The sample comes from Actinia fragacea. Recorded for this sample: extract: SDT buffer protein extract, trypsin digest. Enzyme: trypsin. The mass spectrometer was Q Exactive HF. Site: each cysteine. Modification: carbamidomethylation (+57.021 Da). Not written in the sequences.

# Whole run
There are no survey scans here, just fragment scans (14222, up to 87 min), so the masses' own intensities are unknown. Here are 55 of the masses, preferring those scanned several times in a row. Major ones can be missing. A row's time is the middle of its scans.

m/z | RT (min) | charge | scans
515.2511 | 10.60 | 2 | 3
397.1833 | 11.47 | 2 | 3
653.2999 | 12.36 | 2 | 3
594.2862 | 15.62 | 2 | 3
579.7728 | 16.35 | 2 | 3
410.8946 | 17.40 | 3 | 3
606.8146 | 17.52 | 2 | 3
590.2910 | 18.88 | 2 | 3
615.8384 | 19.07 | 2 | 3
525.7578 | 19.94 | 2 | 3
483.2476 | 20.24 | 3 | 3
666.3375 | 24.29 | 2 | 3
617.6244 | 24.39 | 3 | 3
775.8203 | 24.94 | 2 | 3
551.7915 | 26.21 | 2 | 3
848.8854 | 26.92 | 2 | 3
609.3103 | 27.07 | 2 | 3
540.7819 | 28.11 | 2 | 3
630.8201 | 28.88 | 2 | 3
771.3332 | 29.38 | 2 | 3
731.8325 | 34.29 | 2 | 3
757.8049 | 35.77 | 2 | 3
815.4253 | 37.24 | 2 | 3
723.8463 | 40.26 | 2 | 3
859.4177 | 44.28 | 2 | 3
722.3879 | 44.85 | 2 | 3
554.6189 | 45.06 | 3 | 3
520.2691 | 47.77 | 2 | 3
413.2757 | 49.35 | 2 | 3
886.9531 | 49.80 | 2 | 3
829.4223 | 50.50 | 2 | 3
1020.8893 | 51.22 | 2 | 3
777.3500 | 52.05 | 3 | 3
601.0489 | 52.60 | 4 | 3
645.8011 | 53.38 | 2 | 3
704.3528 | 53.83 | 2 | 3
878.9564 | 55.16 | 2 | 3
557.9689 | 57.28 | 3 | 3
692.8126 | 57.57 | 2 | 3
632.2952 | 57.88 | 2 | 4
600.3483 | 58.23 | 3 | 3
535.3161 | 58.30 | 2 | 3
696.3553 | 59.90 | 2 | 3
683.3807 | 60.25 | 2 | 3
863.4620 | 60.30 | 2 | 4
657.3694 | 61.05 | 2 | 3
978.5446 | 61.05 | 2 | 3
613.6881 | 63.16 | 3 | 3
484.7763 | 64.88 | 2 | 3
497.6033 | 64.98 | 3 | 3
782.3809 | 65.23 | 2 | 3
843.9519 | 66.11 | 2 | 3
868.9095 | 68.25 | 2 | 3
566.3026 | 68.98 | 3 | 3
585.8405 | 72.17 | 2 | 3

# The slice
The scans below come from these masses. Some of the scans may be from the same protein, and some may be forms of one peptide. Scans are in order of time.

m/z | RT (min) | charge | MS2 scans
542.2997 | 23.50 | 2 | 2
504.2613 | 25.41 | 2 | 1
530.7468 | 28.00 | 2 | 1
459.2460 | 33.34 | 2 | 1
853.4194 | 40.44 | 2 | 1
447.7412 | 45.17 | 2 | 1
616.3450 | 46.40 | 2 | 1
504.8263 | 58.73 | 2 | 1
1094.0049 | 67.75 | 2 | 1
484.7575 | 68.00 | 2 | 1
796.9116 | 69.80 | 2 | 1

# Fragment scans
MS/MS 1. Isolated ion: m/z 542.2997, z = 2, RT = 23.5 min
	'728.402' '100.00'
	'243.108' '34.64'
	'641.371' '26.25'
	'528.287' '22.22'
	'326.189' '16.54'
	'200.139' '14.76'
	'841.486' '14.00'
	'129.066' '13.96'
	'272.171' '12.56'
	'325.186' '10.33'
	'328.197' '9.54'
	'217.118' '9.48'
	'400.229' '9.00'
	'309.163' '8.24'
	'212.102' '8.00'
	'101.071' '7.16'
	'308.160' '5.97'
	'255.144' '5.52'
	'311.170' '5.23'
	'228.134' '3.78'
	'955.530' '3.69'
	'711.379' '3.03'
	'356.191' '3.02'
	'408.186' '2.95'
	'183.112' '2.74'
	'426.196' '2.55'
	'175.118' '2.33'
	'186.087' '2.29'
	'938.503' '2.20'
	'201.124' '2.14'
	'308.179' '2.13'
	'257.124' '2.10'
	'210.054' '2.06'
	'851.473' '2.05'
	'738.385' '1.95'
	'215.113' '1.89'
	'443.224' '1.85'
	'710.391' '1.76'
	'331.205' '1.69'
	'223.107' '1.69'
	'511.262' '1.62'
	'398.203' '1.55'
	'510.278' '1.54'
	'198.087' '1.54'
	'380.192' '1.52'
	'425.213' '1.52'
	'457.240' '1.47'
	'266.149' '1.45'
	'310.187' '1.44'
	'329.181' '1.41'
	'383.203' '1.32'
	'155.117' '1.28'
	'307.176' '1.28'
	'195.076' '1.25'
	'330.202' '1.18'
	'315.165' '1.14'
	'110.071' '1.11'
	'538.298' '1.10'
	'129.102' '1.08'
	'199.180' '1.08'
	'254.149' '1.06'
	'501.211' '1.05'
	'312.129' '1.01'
Annotated peaks: 175.118 -> y1 +R, 272.171 -> y2 +P, 400.229 -> y3 +Q, 528.287 -> y4 +Q, 641.371 -> y5 +I, 728.402 -> y6 +S, 841.486 -> y7 +I, 955.530 -> y8 +N, 129.066 -> b2 +GA, 243.108 -> b3 +N, 356.191 -> b4 +I, 443.224 -> b5 +S, 255.144 -> y2-NH3, 383.203 -> y3-NH3, 510.278 -> y4-H2O, 511.262 -> y4-NH3, 710.391 -> y6-H2O, 711.379 -> y6-NH3, 938.503 -> y8-NH3, 425.213 -> b5-H2O, 426.196 -> b5-NH3, 538.298 -> b6-H2O, 101.071 -> a2, 215.113 -> a3, 328.197 -> a4, 183.112 -> int. IS-H2O, 186.087 -> int. AN, 200.139 -> int. NI-CO, 201.124 -> int. IS, 228.134 -> int. NI, 257.124 -> int. QQ, 311.170 -> int. SIQ-H2O, 315.165 -> int. NIS, 329.181 -> int. SIQ, 457.240 -> int. SIQQ
Candidate: GANISIQQPR
Match confidence: firm, 99%

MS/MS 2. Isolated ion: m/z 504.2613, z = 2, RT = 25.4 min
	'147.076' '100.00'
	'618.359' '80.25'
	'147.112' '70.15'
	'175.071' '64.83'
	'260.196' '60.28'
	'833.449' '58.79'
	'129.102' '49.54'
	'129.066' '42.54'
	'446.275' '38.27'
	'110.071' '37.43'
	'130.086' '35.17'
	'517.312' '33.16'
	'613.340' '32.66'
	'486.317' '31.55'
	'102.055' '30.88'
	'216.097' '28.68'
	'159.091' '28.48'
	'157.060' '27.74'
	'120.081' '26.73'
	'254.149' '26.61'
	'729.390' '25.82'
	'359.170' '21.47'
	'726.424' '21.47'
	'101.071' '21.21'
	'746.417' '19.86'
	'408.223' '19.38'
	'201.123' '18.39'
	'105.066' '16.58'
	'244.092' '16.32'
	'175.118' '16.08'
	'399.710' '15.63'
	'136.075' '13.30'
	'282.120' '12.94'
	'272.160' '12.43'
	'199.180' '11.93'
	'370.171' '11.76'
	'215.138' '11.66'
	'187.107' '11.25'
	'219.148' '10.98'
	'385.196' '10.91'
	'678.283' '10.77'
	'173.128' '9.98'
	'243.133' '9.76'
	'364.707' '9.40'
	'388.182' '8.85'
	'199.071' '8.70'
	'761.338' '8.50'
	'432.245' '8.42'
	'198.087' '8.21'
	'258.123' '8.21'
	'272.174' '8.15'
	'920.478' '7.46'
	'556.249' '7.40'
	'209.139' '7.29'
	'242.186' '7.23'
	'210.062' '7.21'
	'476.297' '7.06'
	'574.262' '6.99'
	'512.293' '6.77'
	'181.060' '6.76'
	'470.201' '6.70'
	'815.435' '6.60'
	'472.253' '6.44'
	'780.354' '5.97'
Annotated peaks: 147.112 -> y1 +K, 260.196 -> y2 +L, 446.275 -> y3 +W, 517.312 -> y4 +A, 618.359 -> y5 +T, 746.417 -> y6 +Q, 833.449 -> y7 +S, 920.478 -> y8 +S, 175.071 -> b2 +SS, 129.102 -> y1-H2O, 130.086 -> y1-NH3, 242.186 -> y2-H2O, 729.390 -> y6-NH3, 364.707 -> y6-H2O^2+, 815.435 -> y7-H2O, 408.223 -> y7-H2O^2+, 157.060 -> b2-H2O, 244.092 -> b3-H2O, 147.076 -> a2, 198.087 -> int. SQ-H2O, 216.097 -> int. SQ, 258.123 -> int. AW, 359.170 -> int. TAW, 388.182 -> int. SQTA, 472.253 -> int. TAWL, 101.071 -> imm. Q, 159.091 -> imm. W
Candidate: SSSQTAWLK
Match confidence: firm, 99%

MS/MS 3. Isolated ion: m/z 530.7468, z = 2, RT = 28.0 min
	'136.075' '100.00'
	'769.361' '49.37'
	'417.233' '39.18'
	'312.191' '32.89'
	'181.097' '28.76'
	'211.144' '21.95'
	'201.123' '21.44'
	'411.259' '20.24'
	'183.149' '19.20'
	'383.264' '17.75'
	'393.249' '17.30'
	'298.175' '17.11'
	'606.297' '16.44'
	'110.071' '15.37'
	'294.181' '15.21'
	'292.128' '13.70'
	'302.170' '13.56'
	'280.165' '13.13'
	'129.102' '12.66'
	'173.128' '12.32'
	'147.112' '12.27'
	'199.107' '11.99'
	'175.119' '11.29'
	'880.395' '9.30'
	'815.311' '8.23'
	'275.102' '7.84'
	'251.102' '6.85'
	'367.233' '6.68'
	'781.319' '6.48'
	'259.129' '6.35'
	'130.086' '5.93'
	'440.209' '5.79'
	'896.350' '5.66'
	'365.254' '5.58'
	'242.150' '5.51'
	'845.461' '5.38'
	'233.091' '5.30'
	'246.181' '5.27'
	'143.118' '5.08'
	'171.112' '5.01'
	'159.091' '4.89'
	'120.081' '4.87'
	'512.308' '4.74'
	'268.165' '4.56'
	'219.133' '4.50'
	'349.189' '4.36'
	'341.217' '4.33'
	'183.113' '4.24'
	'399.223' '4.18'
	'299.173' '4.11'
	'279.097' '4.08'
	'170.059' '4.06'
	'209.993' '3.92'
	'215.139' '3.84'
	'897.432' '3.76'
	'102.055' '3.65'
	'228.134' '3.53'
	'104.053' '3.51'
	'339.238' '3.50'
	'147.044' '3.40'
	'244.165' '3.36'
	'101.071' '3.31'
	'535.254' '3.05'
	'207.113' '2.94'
Annotated peaks: 175.119 -> y1 +R, 606.297 -> y5, 769.361 -> y6 +Y, 292.128 -> b2 +YQ, 880.395 -> y7-NH3, 440.209 -> y7-H2O^2+, 275.102 -> b2-NH3, 101.071 -> imm. Q, 136.075 -> imm. Y, 159.091 -> imm. W
Candidate: YQYGSTWR
Match confidence: firm, 99%
Looks chimeric with: YDDMADAMK (2+, m/z 530.21): 147.112 -> y1, 279.097 -> b2, 349.189 -> y3, 535.254 -> y5, 781.319 -> y7, 896.350 -> y8

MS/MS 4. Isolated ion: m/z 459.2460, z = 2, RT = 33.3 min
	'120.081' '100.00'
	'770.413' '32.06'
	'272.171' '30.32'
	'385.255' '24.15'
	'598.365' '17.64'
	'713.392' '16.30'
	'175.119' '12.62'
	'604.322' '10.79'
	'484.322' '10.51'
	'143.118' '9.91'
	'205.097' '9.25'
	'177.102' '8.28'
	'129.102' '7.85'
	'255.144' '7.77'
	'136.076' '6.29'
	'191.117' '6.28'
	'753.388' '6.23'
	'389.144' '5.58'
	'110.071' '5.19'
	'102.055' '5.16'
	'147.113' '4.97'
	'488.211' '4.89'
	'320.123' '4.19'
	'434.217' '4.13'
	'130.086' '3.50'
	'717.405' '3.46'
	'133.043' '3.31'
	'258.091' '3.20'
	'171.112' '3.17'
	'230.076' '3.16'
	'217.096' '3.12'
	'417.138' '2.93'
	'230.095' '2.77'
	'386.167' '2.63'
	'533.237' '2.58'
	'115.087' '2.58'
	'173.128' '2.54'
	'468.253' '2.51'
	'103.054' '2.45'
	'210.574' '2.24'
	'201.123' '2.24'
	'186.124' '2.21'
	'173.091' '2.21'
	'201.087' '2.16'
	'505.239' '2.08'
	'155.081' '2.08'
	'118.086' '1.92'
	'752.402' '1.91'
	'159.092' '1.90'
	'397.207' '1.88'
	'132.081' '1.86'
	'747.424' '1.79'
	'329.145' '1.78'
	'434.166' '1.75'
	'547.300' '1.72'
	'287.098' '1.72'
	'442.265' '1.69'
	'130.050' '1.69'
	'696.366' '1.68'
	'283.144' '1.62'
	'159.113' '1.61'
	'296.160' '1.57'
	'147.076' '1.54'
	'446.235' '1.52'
Annotated peaks: 175.119 -> y1 +R, 272.171 -> y2 +P, 385.255 -> y3 +I, 484.322 -> y4 +V, 598.365 -> y5 +N, 713.392 -> y6 +D, 770.413 -> y7 +G, 205.097 -> b2 +FG, 320.123 -> b3 +D, 434.166 -> b4 +N, 533.237 -> b5 +V, 255.144 -> y2-NH3, 696.366 -> y6-NH3, 752.402 -> y7-H2O, 753.388 -> y7-NH3, 417.138 -> b4-NH3, 177.102 -> a2, 505.239 -> a5, 230.076 -> int. DN, 287.098 -> int. GDN, 329.145 -> int. DNV, 386.167 -> int. GDNV, 120.081 -> imm. F
Candidate: FGDNVIPR
Match confidence: firm, 99%

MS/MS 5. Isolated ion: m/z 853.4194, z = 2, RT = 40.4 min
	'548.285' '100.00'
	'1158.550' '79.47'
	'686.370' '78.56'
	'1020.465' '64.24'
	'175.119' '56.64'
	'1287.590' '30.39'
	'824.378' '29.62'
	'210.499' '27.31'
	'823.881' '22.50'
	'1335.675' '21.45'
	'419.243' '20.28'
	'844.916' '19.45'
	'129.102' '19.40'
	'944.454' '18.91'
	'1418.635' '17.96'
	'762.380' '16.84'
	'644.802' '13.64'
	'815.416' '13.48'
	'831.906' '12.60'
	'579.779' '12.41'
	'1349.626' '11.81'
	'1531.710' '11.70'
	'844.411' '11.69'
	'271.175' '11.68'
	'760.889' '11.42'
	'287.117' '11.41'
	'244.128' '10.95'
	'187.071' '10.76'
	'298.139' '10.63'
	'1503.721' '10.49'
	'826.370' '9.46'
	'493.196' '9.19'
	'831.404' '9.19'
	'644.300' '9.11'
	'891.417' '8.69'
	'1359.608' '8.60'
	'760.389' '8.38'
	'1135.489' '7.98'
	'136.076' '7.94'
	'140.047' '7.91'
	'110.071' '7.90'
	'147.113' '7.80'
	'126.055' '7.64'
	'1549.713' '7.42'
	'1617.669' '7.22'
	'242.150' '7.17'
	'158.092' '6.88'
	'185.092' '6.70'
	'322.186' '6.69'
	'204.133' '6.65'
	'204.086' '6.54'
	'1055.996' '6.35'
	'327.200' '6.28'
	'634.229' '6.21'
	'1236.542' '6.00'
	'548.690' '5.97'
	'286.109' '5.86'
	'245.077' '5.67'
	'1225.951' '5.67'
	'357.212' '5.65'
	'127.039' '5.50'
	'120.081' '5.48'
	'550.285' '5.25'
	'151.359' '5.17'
Annotated peaks: none
Candidate: no confident match

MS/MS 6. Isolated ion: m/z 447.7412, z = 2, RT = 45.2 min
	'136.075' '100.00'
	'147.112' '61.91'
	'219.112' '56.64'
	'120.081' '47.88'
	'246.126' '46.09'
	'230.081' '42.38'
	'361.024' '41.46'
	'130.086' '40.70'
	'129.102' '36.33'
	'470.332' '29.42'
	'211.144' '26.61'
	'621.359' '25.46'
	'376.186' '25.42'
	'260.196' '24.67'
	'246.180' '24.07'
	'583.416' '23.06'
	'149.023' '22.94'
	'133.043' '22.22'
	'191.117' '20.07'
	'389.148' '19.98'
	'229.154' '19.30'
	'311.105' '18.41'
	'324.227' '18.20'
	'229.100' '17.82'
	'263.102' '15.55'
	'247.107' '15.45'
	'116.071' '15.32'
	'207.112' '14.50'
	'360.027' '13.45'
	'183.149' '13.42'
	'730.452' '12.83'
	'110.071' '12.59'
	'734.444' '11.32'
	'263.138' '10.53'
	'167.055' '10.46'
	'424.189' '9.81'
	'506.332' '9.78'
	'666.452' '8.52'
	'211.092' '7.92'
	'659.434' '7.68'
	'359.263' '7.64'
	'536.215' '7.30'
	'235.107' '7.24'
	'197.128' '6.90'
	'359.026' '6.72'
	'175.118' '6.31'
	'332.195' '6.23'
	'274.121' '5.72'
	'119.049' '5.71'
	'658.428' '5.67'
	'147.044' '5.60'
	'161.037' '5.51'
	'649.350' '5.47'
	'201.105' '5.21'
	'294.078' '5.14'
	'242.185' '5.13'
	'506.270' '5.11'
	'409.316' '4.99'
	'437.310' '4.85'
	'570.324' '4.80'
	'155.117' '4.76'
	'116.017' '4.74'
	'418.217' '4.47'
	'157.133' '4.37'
Annotated peaks: 147.112 -> y1 +K, 246.180 -> y2 +V, 359.263 -> y3 +I, 506.332 -> y4 +F, 621.359 -> y5 +D, 734.444 -> y6 +L, 274.121 -> b2 +CL, 389.148 -> b3 +D, 536.215 -> b4 +F, 129.102 -> y1-H2O, 130.086 -> y1-NH3, 229.154 -> y2-NH3, 133.043 -> a1, 246.126 -> a2, 376.186 -> int. LDF, 120.081 -> imm. F
Candidate: CLDFIVK
Match confidence: firm, 99%

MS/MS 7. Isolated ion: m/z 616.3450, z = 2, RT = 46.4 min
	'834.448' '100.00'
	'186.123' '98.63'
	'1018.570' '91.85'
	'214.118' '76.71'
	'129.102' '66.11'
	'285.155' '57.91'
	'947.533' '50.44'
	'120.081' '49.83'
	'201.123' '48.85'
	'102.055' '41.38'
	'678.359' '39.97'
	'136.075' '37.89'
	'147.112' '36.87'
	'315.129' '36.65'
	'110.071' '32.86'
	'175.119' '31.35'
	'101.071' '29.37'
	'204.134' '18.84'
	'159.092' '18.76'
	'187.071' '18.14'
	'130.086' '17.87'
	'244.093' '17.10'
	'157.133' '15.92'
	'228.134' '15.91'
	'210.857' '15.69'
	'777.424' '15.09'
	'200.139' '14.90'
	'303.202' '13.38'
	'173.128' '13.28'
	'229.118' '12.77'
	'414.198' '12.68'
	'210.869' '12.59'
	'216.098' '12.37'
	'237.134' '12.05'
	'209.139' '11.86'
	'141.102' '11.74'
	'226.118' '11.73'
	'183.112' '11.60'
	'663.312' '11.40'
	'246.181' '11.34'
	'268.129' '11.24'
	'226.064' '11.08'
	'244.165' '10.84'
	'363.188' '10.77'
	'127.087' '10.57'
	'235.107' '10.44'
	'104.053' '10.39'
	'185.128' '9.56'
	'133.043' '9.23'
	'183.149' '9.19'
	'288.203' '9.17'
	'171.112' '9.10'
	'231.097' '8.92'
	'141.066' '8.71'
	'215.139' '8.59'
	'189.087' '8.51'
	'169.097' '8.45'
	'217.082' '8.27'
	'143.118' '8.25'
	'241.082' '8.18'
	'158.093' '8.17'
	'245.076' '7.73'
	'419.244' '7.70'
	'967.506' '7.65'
Annotated peaks: 175.119 -> y1 +R, 288.203 -> y2 +I, 419.244 -> y3 +M, 678.359 -> y6 +TTG, 777.424 -> y7 +V, 834.448 -> y8 +G, 947.533 -> y9 +L, 1018.570 -> y10 +A, 214.118 -> b2 +NV, 285.155 -> b3 +A, 158.093 -> y1-NH3, 268.129 -> b3-NH3, 186.123 -> a2, 143.118 -> int. VA-CO, 157.133 -> int. AL-CO, 171.112 -> int. VA, 173.128 -> int. VT-CO, 183.112 -> int. VT-H2O, 185.128 -> int. AL, 201.123 -> int. VT, 104.053 -> imm. M
Candidate: NVALGVTTGMIR
Match confidence: firm, 99%

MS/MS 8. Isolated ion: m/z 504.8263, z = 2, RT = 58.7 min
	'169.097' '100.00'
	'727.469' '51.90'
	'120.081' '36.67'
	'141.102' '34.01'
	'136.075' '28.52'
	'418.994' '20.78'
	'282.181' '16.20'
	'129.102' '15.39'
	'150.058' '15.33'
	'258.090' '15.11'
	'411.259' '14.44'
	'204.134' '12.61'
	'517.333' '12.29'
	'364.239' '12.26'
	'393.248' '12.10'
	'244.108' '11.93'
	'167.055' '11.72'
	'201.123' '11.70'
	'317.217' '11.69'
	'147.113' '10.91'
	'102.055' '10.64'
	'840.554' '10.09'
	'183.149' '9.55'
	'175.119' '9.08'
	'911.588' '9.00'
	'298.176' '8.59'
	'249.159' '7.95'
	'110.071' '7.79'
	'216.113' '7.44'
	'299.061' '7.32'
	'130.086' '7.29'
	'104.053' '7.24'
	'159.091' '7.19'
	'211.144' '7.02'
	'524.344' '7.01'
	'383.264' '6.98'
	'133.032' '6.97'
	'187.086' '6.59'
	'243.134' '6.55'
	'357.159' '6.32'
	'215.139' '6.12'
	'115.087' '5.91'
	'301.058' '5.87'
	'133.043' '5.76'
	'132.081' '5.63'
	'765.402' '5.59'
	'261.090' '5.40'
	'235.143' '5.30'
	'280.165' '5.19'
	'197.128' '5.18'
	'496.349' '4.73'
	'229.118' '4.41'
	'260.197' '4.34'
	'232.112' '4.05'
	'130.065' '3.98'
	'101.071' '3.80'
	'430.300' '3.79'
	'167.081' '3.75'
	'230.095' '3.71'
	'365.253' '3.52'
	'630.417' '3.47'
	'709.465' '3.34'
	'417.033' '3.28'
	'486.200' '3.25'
Annotated peaks: 147.113 -> y1 +K, 204.134 -> y2 +G, 317.217 -> y3 +L, 430.300 -> y4 +I, 517.333 -> y5 +S, 630.417 -> y6 +I, 727.469 -> y7 +P, 364.239 -> y7^2+, 840.554 -> y8 +L, 911.588 -> y9 +A, 169.097 -> b2 +PA, 282.181 -> b3 +L, 129.102 -> y1-H2O, 130.086 -> y1-NH3, 709.465 -> y7-H2O, 141.102 -> a2, 183.149 -> int. LP-CO, 201.123 -> int. IS, 211.144 -> int. LP, 280.165 -> int. PIS-H2O, 298.176 -> int. PIS, 411.259 -> int. LPIS, 524.344 -> int. PISIL
Candidate: PALPISILGK
Match confidence: firm, 99%

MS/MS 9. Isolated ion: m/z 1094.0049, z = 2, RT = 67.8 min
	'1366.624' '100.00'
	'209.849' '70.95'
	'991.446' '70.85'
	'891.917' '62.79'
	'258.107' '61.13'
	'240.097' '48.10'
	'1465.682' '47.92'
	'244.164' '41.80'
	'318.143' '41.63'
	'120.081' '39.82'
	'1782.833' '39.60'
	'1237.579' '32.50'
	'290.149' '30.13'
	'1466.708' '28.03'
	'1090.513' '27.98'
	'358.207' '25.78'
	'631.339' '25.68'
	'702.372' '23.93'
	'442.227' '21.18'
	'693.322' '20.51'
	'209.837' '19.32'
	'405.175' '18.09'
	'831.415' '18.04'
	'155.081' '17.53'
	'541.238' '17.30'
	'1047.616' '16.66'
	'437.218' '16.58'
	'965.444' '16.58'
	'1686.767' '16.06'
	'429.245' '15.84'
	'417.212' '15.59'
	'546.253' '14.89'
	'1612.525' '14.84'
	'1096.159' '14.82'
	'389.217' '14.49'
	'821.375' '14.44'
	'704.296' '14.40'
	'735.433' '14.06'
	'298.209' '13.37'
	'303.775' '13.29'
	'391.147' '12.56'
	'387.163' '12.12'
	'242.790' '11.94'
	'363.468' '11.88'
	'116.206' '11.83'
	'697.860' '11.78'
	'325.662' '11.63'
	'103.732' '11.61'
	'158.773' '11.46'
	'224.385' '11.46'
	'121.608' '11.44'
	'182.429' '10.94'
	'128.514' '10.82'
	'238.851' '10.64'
Annotated peaks: 244.164 -> y2 +PK, 358.207 -> y3 +N, 429.245 -> y4 +A, 631.339 -> y6 +TT, 702.372 -> y7 +A, 831.415 -> y8 +E, 991.446 -> y9 +C, 1090.513 -> y10 +V, 1237.579 -> y11 +F, 1366.624 -> y12 +E, 1465.682 -> y13 +V, 1782.833 -> y16 +PGY, 891.917 -> y16^2+, 965.444 -> y17^2+ +F, 258.107 -> b2 +EQ, 405.175 -> b3 +F, 821.375 -> b7, 240.097 -> b2-H2O, 387.163 -> b3-H2O, 541.238 -> b5-H2O, 704.296 -> b6-H2O, 155.081 -> int. PG, 318.143 -> int. PGY, 417.212 -> int. PGYV, 546.253 -> int. PGYVE, 693.322 -> int. PGYVEF, 120.081 -> imm. F
Candidate: EQFPGYVEFVCEATTANPK
Match confidence: firm, 99%

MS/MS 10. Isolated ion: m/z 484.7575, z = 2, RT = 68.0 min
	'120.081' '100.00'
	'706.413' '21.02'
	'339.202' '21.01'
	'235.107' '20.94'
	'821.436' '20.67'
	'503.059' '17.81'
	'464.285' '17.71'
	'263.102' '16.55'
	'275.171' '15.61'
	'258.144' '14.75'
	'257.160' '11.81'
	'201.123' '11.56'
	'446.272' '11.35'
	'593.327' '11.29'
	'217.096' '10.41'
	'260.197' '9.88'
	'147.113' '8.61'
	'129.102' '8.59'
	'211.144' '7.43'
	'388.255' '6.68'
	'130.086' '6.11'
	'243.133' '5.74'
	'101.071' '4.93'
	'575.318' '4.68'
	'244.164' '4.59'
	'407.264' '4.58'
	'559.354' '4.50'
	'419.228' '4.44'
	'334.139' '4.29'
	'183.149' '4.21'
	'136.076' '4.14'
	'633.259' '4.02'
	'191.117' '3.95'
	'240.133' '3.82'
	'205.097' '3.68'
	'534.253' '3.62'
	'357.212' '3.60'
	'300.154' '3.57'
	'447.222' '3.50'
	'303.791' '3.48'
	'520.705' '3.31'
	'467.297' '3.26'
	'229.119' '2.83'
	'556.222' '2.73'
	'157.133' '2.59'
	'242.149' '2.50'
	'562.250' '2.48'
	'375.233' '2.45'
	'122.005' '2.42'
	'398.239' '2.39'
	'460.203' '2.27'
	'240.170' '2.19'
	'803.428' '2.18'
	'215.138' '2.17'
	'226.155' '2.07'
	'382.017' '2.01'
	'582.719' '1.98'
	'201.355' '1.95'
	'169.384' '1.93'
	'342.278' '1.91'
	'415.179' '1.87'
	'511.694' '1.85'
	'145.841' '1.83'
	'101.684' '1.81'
Annotated peaks: 147.113 -> y1 +K, 260.197 -> y2 +L, 407.264 -> y3 +F, 464.285 -> y4 +G, 593.327 -> y5 +E, 706.413 -> y6 +L, 821.436 -> y7 +D, 263.102 -> b2 +FD, 562.250 -> b5 +LEG, 129.102 -> y1-H2O, 130.086 -> y1-NH3, 575.318 -> y5-H2O, 803.428 -> y7-H2O, 235.107 -> a2, 534.253 -> a5, 201.123 -> int. DL-CO, 205.097 -> int. GF, 215.138 -> int. LE-CO, 229.119 -> int. DL, 243.133 -> int. LE, 300.154 -> int. LEG, 334.139 -> int. EGF, 415.179 -> int. DLEG, 447.222 -> int. LEGF, 120.081 -> imm. F
Candidate: FDLEGFLK
Match confidence: firm, 99%

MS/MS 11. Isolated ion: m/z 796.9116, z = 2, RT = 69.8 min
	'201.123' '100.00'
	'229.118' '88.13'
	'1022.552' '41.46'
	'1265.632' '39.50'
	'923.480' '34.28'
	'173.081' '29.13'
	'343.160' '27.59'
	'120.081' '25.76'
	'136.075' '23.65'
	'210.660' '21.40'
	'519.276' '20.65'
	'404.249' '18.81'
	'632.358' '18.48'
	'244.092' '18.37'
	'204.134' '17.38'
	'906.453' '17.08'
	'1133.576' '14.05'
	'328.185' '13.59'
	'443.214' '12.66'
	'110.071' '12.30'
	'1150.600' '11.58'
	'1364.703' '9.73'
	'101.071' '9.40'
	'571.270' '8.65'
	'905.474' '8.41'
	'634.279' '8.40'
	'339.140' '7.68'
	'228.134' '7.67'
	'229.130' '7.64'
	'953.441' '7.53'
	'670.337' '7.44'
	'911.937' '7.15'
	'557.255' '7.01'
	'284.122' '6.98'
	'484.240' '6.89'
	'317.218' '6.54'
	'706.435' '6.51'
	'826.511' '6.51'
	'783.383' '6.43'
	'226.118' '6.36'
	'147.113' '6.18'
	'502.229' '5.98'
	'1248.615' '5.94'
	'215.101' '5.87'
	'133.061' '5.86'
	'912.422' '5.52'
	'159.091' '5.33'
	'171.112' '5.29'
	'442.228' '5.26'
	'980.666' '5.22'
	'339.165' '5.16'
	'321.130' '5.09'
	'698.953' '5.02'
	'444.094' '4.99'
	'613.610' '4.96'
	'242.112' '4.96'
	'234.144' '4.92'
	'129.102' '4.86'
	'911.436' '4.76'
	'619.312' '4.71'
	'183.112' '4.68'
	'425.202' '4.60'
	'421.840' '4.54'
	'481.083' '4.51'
Annotated peaks: 147.113 -> y1 +K, 204.134 -> y2 +G, 317.218 -> y3 +L, 404.249 -> y4 +S, 519.276 -> y5 +D, 632.358 -> y6 +L, 923.480 -> y8 +QY, 1022.552 -> y9 +V, 1150.600 -> y10 +Q, 1265.632 -> y11 +D, 1364.703 -> y12 +V, 229.118 -> b2 +DI, 328.185 -> b3 +V, 443.214 -> b4 +D, 571.270 -> b5 +Q, 670.337 -> b6 +V, 129.102 -> y1-H2O, 905.474 -> y8-H2O, 906.453 -> y8-NH3, 1133.576 -> y10-NH3, 1248.615 -> y11-NH3, 425.202 -> b4-H2O, 201.123 -> a2, 171.112 -> int. LG, 215.101 -> int. VD, 228.134 -> int. QV, 244.092 -> int. DQ, 343.160 -> int. VDQ, 442.228 -> int. VDQV, 101.071 -> imm. Q, 136.075 -> imm. Y
Candidate: DIVDQVQYLDSLGK
Match confidence: firm, 99%

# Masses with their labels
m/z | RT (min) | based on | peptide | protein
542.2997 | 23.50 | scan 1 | GANISIQQPR | Death-associated protein 1-like (A0A6P8GZT7)
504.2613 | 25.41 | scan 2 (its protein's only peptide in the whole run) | SSSQTAWLK | Scavenger receptor cysteine-rich type 1 protein M130-like (A0A6P8IWY9) (rests on one peptide)
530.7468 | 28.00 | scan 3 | YQYGSTWR | A disintegrin and metalloproteinase with thrombospondin motifs 18-like (A0A6P8HS17)
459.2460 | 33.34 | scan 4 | FGDNVIPR | Ribose-phosphate pyrophosphokinase 4-like (A0A6P8J9A0)
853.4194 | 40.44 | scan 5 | unlabelled | -
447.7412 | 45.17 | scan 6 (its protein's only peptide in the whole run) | CLDFIVK | Collagen alpha-1(XII) chain-like isoform X3 (A0A6P8HP21) (rests on one peptide)
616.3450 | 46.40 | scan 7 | NVALGVTTGMIR | Uncharacterized protein LOC116303878 (A0A6P8IR15)
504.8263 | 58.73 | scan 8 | PALPISILGK | A disintegrin and metalloproteinase with thrombospondin motifs 18-like (A0A6P8HS17)
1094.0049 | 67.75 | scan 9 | EQFPGYVEFVCEATTANPK | receptor protein-tyrosine kinase (A0A6P8I1S7)
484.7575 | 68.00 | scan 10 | FDLEGFLK | Uncharacterized protein LOC116303878 (A0A6P8IR15)
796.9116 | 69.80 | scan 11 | DIVDQVQYLDSLGK | Flotillin-2a-like (A0A6P8H8U5)

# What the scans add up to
- Scans 3 and 8: 2 peptides of A disintegrin and metalloproteinase with thrombospondin motifs 18-like (LOC116295494, A0A6P8HS17, Actinia tenebrosa). These scans cover residues 448-457 and 471-478 of its 1188 residues.
- Scans 7 and 10: 2 peptides of Uncharacterized protein LOC116303878 (LOC116303878, A0A6P8IR15, Actinia tenebrosa). These scans cover residues 93-100 and 251-262 of its 672 residues.